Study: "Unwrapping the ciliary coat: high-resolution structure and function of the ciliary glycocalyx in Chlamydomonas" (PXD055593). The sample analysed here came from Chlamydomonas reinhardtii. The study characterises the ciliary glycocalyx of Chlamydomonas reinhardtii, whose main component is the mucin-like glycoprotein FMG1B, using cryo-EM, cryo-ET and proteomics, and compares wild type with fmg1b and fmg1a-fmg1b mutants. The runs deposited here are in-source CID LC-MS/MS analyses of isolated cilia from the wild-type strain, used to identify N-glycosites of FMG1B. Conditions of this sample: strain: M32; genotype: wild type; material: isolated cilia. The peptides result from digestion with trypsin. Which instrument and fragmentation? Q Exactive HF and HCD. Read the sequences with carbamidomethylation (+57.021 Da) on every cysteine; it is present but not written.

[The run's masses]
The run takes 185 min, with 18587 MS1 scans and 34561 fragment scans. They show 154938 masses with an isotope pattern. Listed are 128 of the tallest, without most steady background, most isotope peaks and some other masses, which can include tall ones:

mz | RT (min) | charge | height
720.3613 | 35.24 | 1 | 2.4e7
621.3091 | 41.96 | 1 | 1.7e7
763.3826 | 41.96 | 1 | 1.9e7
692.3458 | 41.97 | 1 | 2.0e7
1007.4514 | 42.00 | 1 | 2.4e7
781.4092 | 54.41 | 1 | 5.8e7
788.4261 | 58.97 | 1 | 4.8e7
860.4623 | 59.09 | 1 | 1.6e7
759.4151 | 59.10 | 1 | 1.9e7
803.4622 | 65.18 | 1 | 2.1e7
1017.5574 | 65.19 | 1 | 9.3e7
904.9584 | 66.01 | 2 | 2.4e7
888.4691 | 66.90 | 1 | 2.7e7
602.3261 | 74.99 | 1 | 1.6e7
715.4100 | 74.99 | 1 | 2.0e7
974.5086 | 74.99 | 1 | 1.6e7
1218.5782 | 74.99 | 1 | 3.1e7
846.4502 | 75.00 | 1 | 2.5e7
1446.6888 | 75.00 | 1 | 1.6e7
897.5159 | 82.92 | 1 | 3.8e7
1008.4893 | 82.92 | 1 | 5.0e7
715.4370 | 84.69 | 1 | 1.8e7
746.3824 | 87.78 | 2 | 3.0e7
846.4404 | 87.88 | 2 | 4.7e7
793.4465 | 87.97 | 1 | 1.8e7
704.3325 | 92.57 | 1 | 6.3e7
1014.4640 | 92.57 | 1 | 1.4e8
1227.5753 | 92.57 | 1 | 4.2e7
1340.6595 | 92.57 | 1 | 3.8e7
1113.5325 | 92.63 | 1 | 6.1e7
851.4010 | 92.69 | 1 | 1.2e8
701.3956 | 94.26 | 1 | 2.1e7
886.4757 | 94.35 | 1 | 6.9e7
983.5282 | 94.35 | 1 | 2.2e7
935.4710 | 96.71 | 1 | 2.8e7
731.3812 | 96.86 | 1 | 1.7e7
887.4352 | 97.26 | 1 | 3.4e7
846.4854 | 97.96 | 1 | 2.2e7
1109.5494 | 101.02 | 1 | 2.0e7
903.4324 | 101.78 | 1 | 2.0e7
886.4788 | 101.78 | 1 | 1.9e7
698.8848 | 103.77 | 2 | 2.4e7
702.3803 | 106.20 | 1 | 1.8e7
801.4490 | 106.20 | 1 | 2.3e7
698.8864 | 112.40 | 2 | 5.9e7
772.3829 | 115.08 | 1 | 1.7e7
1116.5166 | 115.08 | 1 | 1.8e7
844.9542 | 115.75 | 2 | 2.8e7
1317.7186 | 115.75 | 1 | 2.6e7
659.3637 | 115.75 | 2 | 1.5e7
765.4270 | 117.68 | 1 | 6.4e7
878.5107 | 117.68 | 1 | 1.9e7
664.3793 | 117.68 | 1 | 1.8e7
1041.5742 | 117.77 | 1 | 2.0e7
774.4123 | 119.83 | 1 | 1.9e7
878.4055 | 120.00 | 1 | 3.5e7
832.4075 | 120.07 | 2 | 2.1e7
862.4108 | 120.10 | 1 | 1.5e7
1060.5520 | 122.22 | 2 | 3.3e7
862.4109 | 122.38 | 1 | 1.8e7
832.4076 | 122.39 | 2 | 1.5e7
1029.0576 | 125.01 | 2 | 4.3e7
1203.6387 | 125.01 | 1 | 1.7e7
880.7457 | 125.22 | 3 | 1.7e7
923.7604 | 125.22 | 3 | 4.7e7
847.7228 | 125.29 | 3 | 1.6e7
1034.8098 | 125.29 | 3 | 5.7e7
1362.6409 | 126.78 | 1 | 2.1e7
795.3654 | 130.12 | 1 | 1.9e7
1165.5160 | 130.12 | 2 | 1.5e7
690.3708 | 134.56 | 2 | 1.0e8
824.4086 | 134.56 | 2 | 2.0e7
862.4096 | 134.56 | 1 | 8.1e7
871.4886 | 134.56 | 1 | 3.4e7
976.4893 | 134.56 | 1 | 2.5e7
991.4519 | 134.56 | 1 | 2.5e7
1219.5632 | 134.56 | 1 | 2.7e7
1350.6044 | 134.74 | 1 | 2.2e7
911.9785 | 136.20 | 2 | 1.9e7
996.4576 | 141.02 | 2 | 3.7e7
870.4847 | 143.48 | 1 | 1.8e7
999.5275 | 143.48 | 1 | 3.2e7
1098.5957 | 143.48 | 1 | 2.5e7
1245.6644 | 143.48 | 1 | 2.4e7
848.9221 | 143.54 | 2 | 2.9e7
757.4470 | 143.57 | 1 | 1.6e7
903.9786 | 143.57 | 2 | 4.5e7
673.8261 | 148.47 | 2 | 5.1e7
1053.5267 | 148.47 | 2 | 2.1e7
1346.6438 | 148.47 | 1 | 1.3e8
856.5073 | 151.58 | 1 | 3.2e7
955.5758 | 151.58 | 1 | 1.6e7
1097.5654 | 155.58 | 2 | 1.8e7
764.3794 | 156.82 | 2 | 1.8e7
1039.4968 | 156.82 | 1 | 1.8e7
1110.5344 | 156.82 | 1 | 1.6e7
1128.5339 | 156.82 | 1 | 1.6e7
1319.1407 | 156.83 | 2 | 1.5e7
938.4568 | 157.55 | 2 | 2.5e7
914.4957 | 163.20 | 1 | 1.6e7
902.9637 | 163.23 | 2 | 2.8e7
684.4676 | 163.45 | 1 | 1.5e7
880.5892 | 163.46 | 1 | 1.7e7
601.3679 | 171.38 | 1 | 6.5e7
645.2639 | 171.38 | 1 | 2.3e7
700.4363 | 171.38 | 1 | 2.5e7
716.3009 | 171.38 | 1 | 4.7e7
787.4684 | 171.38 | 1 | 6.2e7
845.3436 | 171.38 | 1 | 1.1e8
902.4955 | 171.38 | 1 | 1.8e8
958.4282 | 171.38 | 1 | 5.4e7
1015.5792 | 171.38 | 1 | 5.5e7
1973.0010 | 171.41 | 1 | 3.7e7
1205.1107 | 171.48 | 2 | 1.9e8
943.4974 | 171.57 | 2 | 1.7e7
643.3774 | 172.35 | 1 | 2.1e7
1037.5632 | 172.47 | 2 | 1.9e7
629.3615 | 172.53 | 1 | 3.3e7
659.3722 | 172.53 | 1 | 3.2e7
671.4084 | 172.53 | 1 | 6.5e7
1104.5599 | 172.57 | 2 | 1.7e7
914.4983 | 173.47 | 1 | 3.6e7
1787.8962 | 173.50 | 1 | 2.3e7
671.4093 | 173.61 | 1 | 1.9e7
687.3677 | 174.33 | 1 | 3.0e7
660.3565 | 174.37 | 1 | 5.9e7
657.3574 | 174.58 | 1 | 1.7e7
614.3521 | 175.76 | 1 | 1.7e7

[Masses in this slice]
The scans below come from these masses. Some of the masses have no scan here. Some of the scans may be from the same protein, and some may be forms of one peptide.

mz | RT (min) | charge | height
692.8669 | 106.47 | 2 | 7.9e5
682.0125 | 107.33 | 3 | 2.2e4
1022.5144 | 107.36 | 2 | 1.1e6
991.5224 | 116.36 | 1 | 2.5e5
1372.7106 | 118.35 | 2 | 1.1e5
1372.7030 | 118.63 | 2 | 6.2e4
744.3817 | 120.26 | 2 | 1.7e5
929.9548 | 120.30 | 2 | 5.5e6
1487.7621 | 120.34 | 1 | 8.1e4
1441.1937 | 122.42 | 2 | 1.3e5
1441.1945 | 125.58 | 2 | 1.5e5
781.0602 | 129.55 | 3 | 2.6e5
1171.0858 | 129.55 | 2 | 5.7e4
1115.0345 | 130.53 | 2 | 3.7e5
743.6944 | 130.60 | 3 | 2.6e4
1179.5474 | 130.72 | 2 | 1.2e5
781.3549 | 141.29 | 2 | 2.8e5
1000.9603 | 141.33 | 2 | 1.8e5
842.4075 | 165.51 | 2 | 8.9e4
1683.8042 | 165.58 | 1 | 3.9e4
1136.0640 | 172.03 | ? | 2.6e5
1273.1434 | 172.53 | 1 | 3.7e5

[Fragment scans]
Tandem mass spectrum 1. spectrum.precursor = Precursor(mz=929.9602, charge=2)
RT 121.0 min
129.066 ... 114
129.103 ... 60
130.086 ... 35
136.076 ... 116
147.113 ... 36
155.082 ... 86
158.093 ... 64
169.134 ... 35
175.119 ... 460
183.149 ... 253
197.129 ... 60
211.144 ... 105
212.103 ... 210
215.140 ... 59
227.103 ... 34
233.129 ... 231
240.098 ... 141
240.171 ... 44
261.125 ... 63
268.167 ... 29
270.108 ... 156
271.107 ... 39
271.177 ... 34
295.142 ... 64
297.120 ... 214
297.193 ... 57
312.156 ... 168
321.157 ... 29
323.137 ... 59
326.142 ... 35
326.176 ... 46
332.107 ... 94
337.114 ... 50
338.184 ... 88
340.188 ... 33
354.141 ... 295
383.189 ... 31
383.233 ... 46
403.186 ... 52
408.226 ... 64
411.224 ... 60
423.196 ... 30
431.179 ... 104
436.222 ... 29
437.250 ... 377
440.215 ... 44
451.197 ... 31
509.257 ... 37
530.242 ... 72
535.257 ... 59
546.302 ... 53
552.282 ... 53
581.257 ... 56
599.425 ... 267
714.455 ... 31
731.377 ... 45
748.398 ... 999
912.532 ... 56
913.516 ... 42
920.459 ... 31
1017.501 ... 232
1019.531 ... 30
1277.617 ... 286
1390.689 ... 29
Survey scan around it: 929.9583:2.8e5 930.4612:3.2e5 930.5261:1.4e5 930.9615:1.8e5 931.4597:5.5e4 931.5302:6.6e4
Assigned peaks: 175.119 y1+ | 338.184 y2+ | 437.250 y3+ | 552.282 y4+ | 748.398 y6+ | 920.459 y8+ | 1017.501 y9+ | 509.257 y9++ | 1277.617 y11+ | 1390.689 y12+ | 158.093 y1-NH3+ | 321.157 y2-NH3+ | 535.257 y4-NH3+ | 731.377 y6-NH3+ | 240.098 b2-H2O+ | 297.120 b3-H2O+ | 354.141 b4-H2O+ | 451.197 b5-H2O+ | 155.082 GP internal | 169.134 PV-CO internal | 183.149 PL-CO internal | 197.129 PV internal | 211.144 PL internal | 212.103 GGP internal | 233.129 PY-CO internal | 261.125 PY internal | 268.167 GPL internal | 270.108 PGD internal | 312.156 DPV internal | 411.224 PVDV internal | 581.257 PGDPVD internal | 136.076 imm(Y)
Putative peptide: EQGGPLPYPGDPVDVYR (prob. 99%)
From: RIB72 protein (CHLRE_02g091700v5, Q8LKK4)

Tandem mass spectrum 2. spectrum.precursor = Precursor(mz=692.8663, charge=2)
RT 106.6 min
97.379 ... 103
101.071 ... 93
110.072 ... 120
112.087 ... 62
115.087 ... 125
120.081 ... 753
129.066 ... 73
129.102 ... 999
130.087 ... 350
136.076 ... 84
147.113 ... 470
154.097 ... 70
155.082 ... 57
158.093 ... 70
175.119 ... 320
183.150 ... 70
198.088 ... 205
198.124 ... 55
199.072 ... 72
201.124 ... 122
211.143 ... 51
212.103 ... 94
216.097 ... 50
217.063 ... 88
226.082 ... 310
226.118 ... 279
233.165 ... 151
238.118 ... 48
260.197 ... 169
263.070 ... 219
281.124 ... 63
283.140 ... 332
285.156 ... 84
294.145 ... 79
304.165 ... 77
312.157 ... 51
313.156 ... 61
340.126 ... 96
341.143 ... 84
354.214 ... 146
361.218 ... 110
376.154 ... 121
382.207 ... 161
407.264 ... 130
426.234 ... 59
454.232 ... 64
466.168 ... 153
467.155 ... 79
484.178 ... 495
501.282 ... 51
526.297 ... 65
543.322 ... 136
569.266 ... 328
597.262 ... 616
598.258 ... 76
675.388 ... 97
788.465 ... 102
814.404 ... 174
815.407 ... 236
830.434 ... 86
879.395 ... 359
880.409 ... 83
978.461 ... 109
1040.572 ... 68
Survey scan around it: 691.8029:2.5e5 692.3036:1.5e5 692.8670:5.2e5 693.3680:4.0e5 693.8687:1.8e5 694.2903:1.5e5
Assigned peaks: 147.113 y1+ | 260.197 y2+ | 407.264 y3+ | 788.465 y7+ | 226.082 b2+ | 340.126 b3+ | 484.178 b5+ | 597.262 b6+ | 879.395 b9+ | 978.461 b10+ | 129.102 y1-H2O+ | 130.087 y1-NH3+ | 466.168 b5-H2O+ | 467.155 b5-NH3+ | 101.071 a1+ | 198.088 a2+ | 569.266 a6+ | 183.150 IP-CO internal | 198.124 PQ-CO internal | 211.143 IP internal | 226.118 PQ internal | 283.140 PQG internal | 285.156 QGV internal | 304.165 GVF internal | 382.207 PQGV internal | 120.081 imm(F)
Putative peptide: QD[Dehydrated]NSGIPQGVFIK (prob. 55%); else QDNS[Dehydrated]GIPQGVFIK (prob. 35%)
From: RIB72 protein (CHLRE_02g091700v5, Q8LKK4)

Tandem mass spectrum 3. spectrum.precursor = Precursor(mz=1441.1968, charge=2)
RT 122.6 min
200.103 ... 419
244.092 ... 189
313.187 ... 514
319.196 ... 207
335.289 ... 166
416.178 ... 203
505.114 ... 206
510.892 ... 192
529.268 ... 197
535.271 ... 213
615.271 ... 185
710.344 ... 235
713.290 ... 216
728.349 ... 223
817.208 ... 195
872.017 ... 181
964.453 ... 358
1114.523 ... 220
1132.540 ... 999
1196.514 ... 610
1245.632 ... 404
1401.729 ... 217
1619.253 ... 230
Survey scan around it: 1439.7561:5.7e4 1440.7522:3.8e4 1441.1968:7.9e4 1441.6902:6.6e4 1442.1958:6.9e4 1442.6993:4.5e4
Assigned peaks: 319.196 y3+ | 535.271 y5+ | 1196.514 y11+ | 313.187 b3+ | 728.349 b8+ | 1132.540 y24-H2O++ | 710.344 b8-H2O+ | 200.103 AQ internal | 244.092 QD internal | 416.178 QATD internal
Putative peptide: IAQATDGALASGAMGTGVLPASM[Oxidation]MQDTATK (prob. 40%); else IAQATDGALASGAMGTGVLPASMM[Oxidation]QDTATK (prob. 20%)
From: RIB72 protein (CHLRE_02g091700v5, Q8LKK4), if the peptide is right

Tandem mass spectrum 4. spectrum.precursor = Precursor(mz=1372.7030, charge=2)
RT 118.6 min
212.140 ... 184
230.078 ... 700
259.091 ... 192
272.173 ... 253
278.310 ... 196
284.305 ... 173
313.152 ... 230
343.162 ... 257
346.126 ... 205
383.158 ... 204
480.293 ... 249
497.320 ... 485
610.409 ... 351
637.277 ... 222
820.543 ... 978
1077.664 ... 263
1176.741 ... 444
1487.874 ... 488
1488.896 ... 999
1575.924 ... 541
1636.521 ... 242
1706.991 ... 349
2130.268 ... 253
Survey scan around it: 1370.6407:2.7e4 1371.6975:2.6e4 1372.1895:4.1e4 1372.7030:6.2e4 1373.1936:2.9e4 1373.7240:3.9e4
Assigned peaks: 272.173 y2+ | 497.320 y4+ | 610.409 y5+ | 820.543 y7+ | 1176.741 y10+ | 230.078 b2+ | 343.162 b3+ | 480.293 y4-NH3+ | 383.158 b4-NH3+ | 259.091 EE internal | 346.126 TDE internal
Putative peptide: DNLGYTDEEMSPVDVKEPILPKPR at M+2 (prob. 90%)
From: RIB72 protein (CHLRE_02g091700v5, Q8LKK4)

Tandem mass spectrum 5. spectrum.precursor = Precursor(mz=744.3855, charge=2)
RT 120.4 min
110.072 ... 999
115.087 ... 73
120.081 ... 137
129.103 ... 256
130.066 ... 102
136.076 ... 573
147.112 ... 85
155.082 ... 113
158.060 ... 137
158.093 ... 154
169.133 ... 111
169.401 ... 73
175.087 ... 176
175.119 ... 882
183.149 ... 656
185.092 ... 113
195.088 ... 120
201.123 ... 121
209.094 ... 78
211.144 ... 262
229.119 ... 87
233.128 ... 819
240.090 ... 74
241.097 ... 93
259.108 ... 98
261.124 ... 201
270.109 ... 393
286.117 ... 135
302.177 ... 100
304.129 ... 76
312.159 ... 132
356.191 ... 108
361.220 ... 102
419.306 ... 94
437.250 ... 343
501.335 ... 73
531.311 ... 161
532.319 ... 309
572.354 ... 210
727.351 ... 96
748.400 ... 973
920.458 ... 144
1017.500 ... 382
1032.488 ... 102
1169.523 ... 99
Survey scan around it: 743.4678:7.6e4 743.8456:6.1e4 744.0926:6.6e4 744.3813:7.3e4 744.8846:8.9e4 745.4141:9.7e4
Compared with scan 1, the neutral mass is about 371.15 Da lighter. Shared peaks include that scan's y1+, y3+, y6+ and y9+.
Assigned peaks: 175.119 y1+ | 437.250 y3+ | 748.400 y6+ | 1017.500 y9+ | 211.144 b2+ | 158.093 y1-NH3+ | 183.149 a2+ | 155.082 PG internal | 233.128 PY-CO internal | 261.124 PY internal | 270.109 PGD internal | 136.076 imm(Y)
Putative peptide: PLPYPGDPVDVYR (prob. 99%)
From: RIB72 protein (CHLRE_02g091700v5, Q8LKK4)

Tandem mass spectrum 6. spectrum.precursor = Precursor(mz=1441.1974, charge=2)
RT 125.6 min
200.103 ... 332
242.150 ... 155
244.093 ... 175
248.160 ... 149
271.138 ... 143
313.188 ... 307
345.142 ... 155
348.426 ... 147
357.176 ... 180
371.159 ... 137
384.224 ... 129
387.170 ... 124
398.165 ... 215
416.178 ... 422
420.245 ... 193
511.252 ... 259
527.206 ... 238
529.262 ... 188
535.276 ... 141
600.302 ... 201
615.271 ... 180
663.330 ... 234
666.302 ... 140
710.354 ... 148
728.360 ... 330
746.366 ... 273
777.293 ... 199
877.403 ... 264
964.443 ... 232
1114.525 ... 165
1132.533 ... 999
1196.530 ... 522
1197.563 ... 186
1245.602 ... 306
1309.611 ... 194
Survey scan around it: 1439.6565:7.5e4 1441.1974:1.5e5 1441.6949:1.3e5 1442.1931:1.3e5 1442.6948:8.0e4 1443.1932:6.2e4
Assigned peaks: 248.160 y2+ | 420.245 y4+ | 535.276 y5+ | 663.330 y6+ | 1196.530 y11+ | 1309.611 y12+ | 313.188 b3+ | 384.224 b4+ | 600.302 b6+ | 728.360 b8+ | 877.403 y8-CH4SO+ | 964.443 y9-CH4SO+ | 1132.533 y24-H2O++ | 710.354 b8-H2O+ | 200.103 AQ internal | 242.150 GAL internal | 244.093 QD internal | 271.138 AQA internal | 345.142 QDT internal | 357.176 DGAL internal | 416.178 QATD internal
Putative peptide: IAQATDGALASGAMGTGVLPASM[Oxidation]MQDTATK (prob. 60%); else IAQATDGALASGAMGTGVLPASMM[Oxidation]QDTATK (prob. 30%)
From: RIB72 protein (CHLRE_02g091700v5, Q8LKK4)

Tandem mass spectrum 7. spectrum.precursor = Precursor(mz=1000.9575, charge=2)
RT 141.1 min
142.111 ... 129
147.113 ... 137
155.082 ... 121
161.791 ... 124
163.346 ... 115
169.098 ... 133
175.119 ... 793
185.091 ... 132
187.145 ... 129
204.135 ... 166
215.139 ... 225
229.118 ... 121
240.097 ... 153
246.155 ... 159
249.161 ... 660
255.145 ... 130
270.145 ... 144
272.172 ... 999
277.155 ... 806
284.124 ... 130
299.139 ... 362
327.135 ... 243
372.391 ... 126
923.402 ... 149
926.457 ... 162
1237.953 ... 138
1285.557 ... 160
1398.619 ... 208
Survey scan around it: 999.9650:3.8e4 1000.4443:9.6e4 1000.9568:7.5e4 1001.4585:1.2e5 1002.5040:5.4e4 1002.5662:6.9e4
Assigned peaks: 175.119 y1+ | 272.172 y2+ | 926.457 y8+ | 1285.557 y11+ | 1398.619 y12+ | 277.155 b2+ | 255.145 y2-NH3+ | 249.161 a2+ | 299.139 YY-CO internal | 327.135 YY internal
Putative peptide: LYYYLEDDSMHVAEPR (prob. 85%)
From: RIB72 protein (CHLRE_02g091700v5, Q8LKK4)

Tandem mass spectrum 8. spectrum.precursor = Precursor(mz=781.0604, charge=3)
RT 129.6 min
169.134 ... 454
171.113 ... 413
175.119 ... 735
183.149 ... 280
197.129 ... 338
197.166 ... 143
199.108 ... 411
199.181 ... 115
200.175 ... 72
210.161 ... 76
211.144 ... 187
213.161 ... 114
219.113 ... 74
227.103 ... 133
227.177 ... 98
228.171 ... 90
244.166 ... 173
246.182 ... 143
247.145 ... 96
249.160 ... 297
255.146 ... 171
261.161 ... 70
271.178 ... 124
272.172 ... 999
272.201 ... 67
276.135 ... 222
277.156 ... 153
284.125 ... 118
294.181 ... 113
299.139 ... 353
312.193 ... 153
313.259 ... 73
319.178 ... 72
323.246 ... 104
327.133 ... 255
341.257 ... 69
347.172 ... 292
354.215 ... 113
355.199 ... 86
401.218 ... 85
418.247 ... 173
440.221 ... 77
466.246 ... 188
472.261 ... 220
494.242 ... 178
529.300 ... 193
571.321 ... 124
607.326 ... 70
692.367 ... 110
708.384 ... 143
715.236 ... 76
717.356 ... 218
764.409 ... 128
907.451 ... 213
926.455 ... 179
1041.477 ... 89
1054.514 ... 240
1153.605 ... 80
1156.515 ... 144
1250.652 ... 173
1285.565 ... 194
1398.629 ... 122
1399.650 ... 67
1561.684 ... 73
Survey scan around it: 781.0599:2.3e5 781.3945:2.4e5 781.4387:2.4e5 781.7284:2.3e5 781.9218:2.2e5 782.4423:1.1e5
Compared with scan 7, this peptide measures about 340.26 Da heavier. The peaks in common include that scan's y1+, y2+, y8+, y11+ and y12+.
Assigned peaks: 175.119 y1+ | 272.172 y2+ | 401.218 y3+ | 571.321 y5+ | 708.384 y6+ | 926.455 y8+ | 1041.477 y9+ | 1156.515 y10+ | 1285.565 y11+ | 1398.629 y12+ | 1561.684 y13+ | 228.171 b2+ | 341.257 b3+ | 472.261 b7++ | 255.146 y2-NH3+ | 277.156 y5-H2O++ | 210.161 b2-H2O+ | 211.144 b2-NH3+ | 323.246 b3-H2O+ | 200.175 a2+ | 313.259 a3+ | 440.221 LYY internal
Putative peptide: KVILYYYLEDDSMHVAEPR (prob. 99%)
From: RIB72 protein (CHLRE_02g091700v5, Q8LKK4)
Probable second peptide in the scan: TPLPVFGGTYGPEVK (2+, m/z 781.42): 199.108 b2+ | 246.182 y2+ | 312.193 b3+ | 529.300 y5+ | 692.367 y6+ | 907.451 y9+ | 1250.652 y12+

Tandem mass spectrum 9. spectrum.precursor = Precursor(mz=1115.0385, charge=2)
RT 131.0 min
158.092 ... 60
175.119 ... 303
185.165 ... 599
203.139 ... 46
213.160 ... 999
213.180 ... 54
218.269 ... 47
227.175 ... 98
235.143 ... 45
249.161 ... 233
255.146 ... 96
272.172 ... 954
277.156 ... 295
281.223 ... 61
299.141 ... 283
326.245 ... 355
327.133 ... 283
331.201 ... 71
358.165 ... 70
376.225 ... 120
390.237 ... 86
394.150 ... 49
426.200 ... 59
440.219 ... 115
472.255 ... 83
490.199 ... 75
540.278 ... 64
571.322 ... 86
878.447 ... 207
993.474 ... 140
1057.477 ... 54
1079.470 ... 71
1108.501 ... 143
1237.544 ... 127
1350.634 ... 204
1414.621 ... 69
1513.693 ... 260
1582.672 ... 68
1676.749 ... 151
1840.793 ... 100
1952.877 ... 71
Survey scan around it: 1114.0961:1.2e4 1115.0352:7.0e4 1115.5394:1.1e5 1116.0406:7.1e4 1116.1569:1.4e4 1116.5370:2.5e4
Relative to scan 8, the neutral mass is about 112.10 Da lighter. Recurring here: that scan's y1+, y2+ and y5+.
Assigned peaks: 175.119 y1+ | 272.172 y2+ | 472.255 y4+ | 571.322 y5+ | 1057.477 y9+ | 1414.621 y12+ | 213.160 b2+ | 326.245 b3+ | 158.092 y1-NH3+ | 255.146 y2-NH3+ | 878.447 y8-CH4SO+ | 993.474 y9-CH4SO+ | 1108.501 y10-CH4SO+ | 1237.544 y11-CH4SO+ | 1350.634 y12-CH4SO+ | 1513.693 y13-CH4SO+ | 1676.749 y14-CH4SO+ | 185.165 a2+ | 227.175 IL internal | 249.161 LY-CO internal | 277.156 LY internal | 299.141 YY-CO internal | 327.133 YY internal | 390.237 ILY internal | 440.219 LYY internal | 490.199 YYY internal
Putative peptide: VILYYYLEDDSM[Oxidation]HVAEPR (prob. 90%)
From: RIB72 protein (CHLRE_02g091700v5, Q8LKK4)

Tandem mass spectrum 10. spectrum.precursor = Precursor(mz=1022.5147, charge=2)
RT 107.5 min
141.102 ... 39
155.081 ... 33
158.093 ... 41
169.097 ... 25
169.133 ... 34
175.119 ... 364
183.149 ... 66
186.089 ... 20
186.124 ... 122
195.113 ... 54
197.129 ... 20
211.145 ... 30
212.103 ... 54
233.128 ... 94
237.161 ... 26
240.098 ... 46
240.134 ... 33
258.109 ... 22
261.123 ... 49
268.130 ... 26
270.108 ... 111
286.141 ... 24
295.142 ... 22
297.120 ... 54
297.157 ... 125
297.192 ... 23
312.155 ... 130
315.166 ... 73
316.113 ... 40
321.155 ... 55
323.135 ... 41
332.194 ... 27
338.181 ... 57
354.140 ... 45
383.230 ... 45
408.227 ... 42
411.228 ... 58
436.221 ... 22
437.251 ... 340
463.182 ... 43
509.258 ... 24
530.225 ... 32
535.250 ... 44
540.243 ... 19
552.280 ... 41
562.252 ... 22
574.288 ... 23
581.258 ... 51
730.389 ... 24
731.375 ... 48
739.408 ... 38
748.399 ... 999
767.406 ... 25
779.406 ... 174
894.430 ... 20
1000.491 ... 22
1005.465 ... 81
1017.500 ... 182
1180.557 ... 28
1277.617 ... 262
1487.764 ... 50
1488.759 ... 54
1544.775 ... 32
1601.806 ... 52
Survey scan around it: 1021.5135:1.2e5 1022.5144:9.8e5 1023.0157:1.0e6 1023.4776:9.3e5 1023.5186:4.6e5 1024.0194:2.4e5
Against scan 1, the neutral mass is about 185.11 Da heavier. Recurring here: that scan's y1+, y2+, y3+, y4+, y6+, y9+, y9++ and y11+.
Assigned peaks: 175.119 y1+ | 338.181 y2+ | 437.251 y3+ | 552.280 y4+ | 748.399 y6+ | 1017.500 y9+ | 509.258 y9++ | 1180.557 y10+ | 1277.617 y11+ | 1487.764 y13+ | 1544.775 y14+ | 1601.806 y15+ | 186.124 b2+ | 315.166 b3+ | 767.406 b8+ | 158.093 y1-NH3+ | 321.155 y2-NH3+ | 535.250 y4-NH3+ | 730.389 y6-H2O+ | 731.375 y6-NH3+ | 169.097 b2-NH3+ | 297.157 b3-H2O+ | 540.243 b6-NH3+ | 739.408 a8+ | 155.081 GP internal | 169.133 PV-CO internal | 183.149 PL-CO internal | 186.089 QG internal | 197.129 PV internal | 211.145 PL internal | 212.103 GGP internal | 233.128 PY-CO internal | 240.098 EQ-H2O internal | 258.109 EQ internal | 261.123 PY internal | 270.108 PGD internal | 312.155 DPV internal | 530.225 PYPGD internal | 574.288 PVDVY internal | 581.258 PGDPVD internal | 1488.759 y13+ isotope
Putative peptide: GKEQGGPLPYPGDPVDVYR (prob. 99%)
From: RIB72 protein (CHLRE_02g091700v5, Q8LKK4)

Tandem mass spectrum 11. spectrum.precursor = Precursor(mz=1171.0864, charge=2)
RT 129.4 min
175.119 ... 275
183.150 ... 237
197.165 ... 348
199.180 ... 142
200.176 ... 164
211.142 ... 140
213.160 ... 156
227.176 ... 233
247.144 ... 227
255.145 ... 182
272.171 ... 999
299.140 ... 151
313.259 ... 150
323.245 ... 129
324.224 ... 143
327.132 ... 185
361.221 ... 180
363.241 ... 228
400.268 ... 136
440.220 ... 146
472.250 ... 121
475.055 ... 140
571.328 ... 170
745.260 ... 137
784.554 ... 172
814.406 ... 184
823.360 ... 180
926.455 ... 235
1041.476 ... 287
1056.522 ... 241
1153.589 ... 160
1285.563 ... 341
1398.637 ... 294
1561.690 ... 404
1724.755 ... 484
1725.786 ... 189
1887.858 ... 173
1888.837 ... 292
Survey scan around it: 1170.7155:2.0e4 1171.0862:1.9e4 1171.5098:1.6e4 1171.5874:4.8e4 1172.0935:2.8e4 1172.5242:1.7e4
Same neutral mass as scan 8, in a different charge state and at about the same time. The peaks in common include scan 8's y1+, y2+, y5+, y8+, y9+, y11+, y12+ and y13+.
Assigned peaks: 175.119 y1+ | 272.171 y2+ | 472.250 y4+ | 571.328 y5+ | 926.455 y8+ | 1041.476 y9+ | 1285.563 y11+ | 1398.637 y12+ | 1561.690 y13+ | 1724.755 y14+ | 1887.858 y15+ | 255.145 y2-NH3+ | 211.142 b2-NH3+ | 323.245 b3-H2O+ | 324.224 b3-NH3+ | 200.176 a2+ | 313.259 a3+ | 199.180 IL-CO internal | 213.160 VI internal | 227.176 IL internal | 299.140 YY-CO internal | 327.132 YY internal | 440.220 LYY internal
Putative peptide: KVILYYYLEDDSMHVAEPR (prob. 99%)
From: RIB72 protein (CHLRE_02g091700v5, Q8LKK4)

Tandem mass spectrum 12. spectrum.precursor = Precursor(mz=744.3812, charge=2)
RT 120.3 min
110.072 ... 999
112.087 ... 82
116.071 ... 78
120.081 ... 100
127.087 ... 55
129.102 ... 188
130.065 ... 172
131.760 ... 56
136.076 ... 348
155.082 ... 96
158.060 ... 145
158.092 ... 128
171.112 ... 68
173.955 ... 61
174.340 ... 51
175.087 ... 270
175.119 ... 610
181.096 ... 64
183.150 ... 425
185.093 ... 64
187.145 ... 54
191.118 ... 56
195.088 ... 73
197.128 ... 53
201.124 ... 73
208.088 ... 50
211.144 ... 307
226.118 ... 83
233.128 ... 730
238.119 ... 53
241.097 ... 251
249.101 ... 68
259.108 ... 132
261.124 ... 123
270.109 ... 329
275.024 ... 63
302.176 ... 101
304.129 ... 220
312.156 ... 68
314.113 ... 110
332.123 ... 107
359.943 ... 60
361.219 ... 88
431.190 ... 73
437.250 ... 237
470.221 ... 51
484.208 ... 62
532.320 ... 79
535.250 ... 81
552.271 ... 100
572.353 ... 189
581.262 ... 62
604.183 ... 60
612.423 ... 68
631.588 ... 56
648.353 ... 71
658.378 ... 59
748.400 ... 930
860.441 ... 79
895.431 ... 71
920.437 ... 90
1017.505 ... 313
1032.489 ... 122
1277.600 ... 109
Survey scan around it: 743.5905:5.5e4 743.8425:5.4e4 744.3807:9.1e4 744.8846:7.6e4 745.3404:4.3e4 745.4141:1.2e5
The same precursor as scan 5 and at about the same time. Shared peaks include scan 5's b2+, y1+, y3+, y6+ and y9+.
Assigned peaks: 175.119 y1+ | 437.250 y3+ | 552.271 y4+ | 748.400 y6+ | 920.437 y8+ | 1017.505 y9+ | 1277.600 y11+ | 211.144 b2+ | 158.092 y1-NH3+ | 535.250 y4-NH3+ | 183.150 a2+ | 270.109 PGD internal | 312.156 DPV internal | 112.087 imm(R-NH3) | 136.076 imm(Y)
Putative peptide: PLPYPGDPVDVYR (prob. 99%)
From: RIB72 protein (CHLRE_02g091700v5, Q8LKK4)

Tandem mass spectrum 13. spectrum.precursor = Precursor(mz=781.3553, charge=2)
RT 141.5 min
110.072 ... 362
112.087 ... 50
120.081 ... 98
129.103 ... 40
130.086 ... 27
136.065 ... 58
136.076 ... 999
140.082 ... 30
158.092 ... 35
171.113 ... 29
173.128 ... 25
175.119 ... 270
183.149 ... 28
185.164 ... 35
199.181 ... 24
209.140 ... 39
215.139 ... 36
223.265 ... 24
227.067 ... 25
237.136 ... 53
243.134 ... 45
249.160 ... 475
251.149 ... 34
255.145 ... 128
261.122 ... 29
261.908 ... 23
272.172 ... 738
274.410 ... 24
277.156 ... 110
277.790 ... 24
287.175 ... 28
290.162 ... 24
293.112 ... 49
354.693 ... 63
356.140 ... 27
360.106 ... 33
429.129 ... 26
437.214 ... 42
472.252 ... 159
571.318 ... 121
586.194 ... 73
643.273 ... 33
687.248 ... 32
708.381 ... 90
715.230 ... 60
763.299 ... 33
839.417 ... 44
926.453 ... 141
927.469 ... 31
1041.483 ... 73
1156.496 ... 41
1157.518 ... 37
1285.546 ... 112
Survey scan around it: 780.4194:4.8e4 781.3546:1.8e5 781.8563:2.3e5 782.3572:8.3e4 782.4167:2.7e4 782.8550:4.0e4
Compared with scan 7, this peptide measures about 439.20 Da lighter. The peaks in common include that scan's y1+, y2+, y8+ and y11+.
Assigned peaks: 175.119 y1+ | 272.172 y2+ | 472.252 y4+ | 571.318 y5+ | 708.381 y6+ | 354.693 y6++ | 839.417 y7+ | 926.453 y8+ | 1041.483 y9+ | 1156.496 y10+ | 1285.546 y11+ | 643.273 y11++ | 277.156 b2+ | 158.092 y1-NH3+ | 255.145 y2-NH3+ | 249.160 a2+ | 171.113 VA internal | 209.140 HV-CO internal | 215.139 LE-CO internal | 237.136 HV internal | 243.134 LE internal | 356.140 SMH internal | 360.106 EDD internal | 437.214 HVAE internal | 110.072 imm(H) | 112.087 imm(R-NH3) | 136.076 imm(Y)
Putative peptide: YLEDDSMHVAEPR (prob. 99%)
From: RIB72 protein (CHLRE_02g091700v5, Q8LKK4)

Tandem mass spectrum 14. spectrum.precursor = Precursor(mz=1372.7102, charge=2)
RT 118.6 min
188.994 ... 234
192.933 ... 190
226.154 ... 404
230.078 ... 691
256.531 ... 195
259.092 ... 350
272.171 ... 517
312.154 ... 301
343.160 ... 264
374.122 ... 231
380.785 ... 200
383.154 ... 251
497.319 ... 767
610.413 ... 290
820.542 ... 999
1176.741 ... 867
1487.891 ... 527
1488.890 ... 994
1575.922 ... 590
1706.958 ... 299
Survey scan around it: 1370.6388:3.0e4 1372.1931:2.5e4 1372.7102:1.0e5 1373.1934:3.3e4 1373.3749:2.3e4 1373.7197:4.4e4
Assigned peaks: 272.171 y2+ | 497.319 y4+ | 820.542 y7+ | 1176.741 y10+ | 1487.891 y13+ | 230.078 b2+ | 343.160 b3+ | 383.154 b4-NH3+ | 226.154 PK internal | 259.092 EE internal | 312.154 PVD internal | 374.122 DEE internal | 1488.890 y13+ isotope
Putative peptide: DNLGYTDEEMSPVDVKEPILPKPR at M+2 (prob. 90%)
From: RIB72 protein (CHLRE_02g091700v5, Q8LKK4)

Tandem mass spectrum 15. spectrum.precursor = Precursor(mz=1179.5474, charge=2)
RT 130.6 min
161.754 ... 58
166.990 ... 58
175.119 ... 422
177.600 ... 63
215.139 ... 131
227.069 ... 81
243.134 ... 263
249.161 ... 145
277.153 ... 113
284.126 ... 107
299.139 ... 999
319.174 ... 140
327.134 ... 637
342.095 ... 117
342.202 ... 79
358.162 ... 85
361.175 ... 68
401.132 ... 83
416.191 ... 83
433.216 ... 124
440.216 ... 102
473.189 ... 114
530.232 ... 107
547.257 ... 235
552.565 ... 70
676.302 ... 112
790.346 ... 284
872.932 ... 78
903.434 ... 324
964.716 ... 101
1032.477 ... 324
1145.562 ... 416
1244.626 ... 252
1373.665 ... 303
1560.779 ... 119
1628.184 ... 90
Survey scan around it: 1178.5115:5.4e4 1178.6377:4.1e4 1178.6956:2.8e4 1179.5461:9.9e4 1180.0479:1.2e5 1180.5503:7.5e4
Assigned peaks: 175.119 y1+ | 319.174 y3+ | 433.216 y4+ | 547.257 y5+ | 676.302 y6+ | 790.346 y7+ | 903.434 y8+ | 1032.477 y9+ | 1145.562 y10+ | 1244.626 y11+ | 1373.665 y12+ | 327.134 b2+ | 440.216 b3+ | 416.191 y4-NH3+ | 530.232 y5-NH3+ | 299.139 a2+ | 215.139 LE-CO internal | 243.134 LE internal | 249.161 YL-CO internal | 277.153 YL internal | 342.202 EVL internal | 358.162 LED internal | 473.189 LEDD internal
Putative peptide: YYLEDDSVEVLEINENNSGR (prob. 99%)
From: RIB72 protein (CHLRE_02g091700v5, Q8LKK4)

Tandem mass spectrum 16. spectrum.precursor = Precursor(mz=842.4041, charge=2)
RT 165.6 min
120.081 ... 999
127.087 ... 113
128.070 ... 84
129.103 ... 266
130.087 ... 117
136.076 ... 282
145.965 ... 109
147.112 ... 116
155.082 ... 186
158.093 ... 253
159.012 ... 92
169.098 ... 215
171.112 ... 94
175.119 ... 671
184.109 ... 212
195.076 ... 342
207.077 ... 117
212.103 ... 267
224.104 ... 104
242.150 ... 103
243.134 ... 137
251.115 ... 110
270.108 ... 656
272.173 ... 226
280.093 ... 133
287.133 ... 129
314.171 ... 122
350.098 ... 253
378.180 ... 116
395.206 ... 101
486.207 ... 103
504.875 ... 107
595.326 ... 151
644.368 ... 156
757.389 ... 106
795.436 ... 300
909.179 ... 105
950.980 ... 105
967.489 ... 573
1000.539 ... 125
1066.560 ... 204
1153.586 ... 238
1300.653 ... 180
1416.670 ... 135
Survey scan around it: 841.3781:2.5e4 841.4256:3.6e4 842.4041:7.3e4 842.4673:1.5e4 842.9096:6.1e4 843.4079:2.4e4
Assigned peaks: 175.119 y1+ | 395.206 y3+ | 595.326 y5+ | 795.436 y7+ | 967.489 y9+ | 1066.560 y10+ | 1153.586 y11+ | 1300.653 y12+ | 212.103 b2+ | 158.093 y1-NH3+ | 378.180 y3-NH3+ | 195.076 b2-NH3+ | 251.115 b3-H2O+ | 184.109 a2+ | 127.087 PG-CO internal | 155.082 PG internal | 270.108 PGD internal | 120.081 imm(F) | 136.076 imm(Y)
Putative peptide: NPGDFSVGDTVSIYGR (prob. 99%)
From: RIB72 protein (CHLRE_02g091700v5, Q8LKK4)

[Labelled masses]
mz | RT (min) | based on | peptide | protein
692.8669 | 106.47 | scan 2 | QD[Dehydrated]NSGIPQGVFIK (site uncertain) | RIB72 protein (Q8LKK4)
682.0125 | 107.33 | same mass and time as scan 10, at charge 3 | GKEQGGPLPYPGDPVDVYR | RIB72 protein (Q8LKK4)
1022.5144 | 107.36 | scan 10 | GKEQGGPLPYPGDPVDVYR | RIB72 protein (Q8LKK4)
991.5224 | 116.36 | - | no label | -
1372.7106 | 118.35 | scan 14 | DNLGYTDEEMSPVDVKEPILPKPR at M+2 | RIB72 protein (Q8LKK4)
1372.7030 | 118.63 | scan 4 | DNLGYTDEEMSPVDVKEPILPKPR at M+2 | RIB72 protein (Q8LKK4)
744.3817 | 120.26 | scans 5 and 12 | PLPYPGDPVDVYR | RIB72 protein (Q8LKK4)
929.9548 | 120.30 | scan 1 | EQGGPLPYPGDPVDVYR | RIB72 protein (Q8LKK4)
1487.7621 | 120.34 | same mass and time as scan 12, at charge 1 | PLPYPGDPVDVYR | RIB72 protein (Q8LKK4)
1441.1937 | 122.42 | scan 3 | IAQATDGALASGAMGTGVLPASM[Oxidation]MQDTATK (only a guess) | RIB72 protein (Q8LKK4), if the peptide is right
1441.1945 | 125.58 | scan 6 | IAQATDGALASGAMGTGVLPASM[Oxidation]MQDTATK (site uncertain) | RIB72 protein (Q8LKK4)
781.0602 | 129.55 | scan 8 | KVILYYYLEDDSMHVAEPR | RIB72 protein (Q8LKK4)
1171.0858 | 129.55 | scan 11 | KVILYYYLEDDSMHVAEPR | RIB72 protein (Q8LKK4)
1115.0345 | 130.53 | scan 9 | VILYYYLEDDSM[Oxidation]HVAEPR | RIB72 protein (Q8LKK4)
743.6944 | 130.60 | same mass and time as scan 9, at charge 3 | VILYYYLEDDSM[Oxidation]HVAEPR | RIB72 protein (Q8LKK4)
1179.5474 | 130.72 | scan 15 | YYLEDDSVEVLEINENNSGR | RIB72 protein (Q8LKK4)
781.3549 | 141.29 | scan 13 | YLEDDSMHVAEPR | RIB72 protein (Q8LKK4)
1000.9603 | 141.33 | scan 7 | LYYYLEDDSMHVAEPR | RIB72 protein (Q8LKK4)
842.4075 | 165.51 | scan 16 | NPGDFSVGDTVSIYGR | RIB72 protein (Q8LKK4)
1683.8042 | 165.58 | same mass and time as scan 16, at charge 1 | NPGDFSVGDTVSIYGR | RIB72 protein (Q8LKK4)
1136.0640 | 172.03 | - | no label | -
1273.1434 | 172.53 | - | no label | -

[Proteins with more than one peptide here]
- Scans 1, 2, 4, 5, 6, 7, 8, 9, 10, 11, 12, 13, 14, 15 and 16: 12 peptides of RIB72 protein (CHLRE_02g091700v5, Q8LKK4). These scans cover residues 55-84, 118-149, 162-177, 196-214, 296-315 and 381-404 of its 635 residues. Scan 3 may belong here too.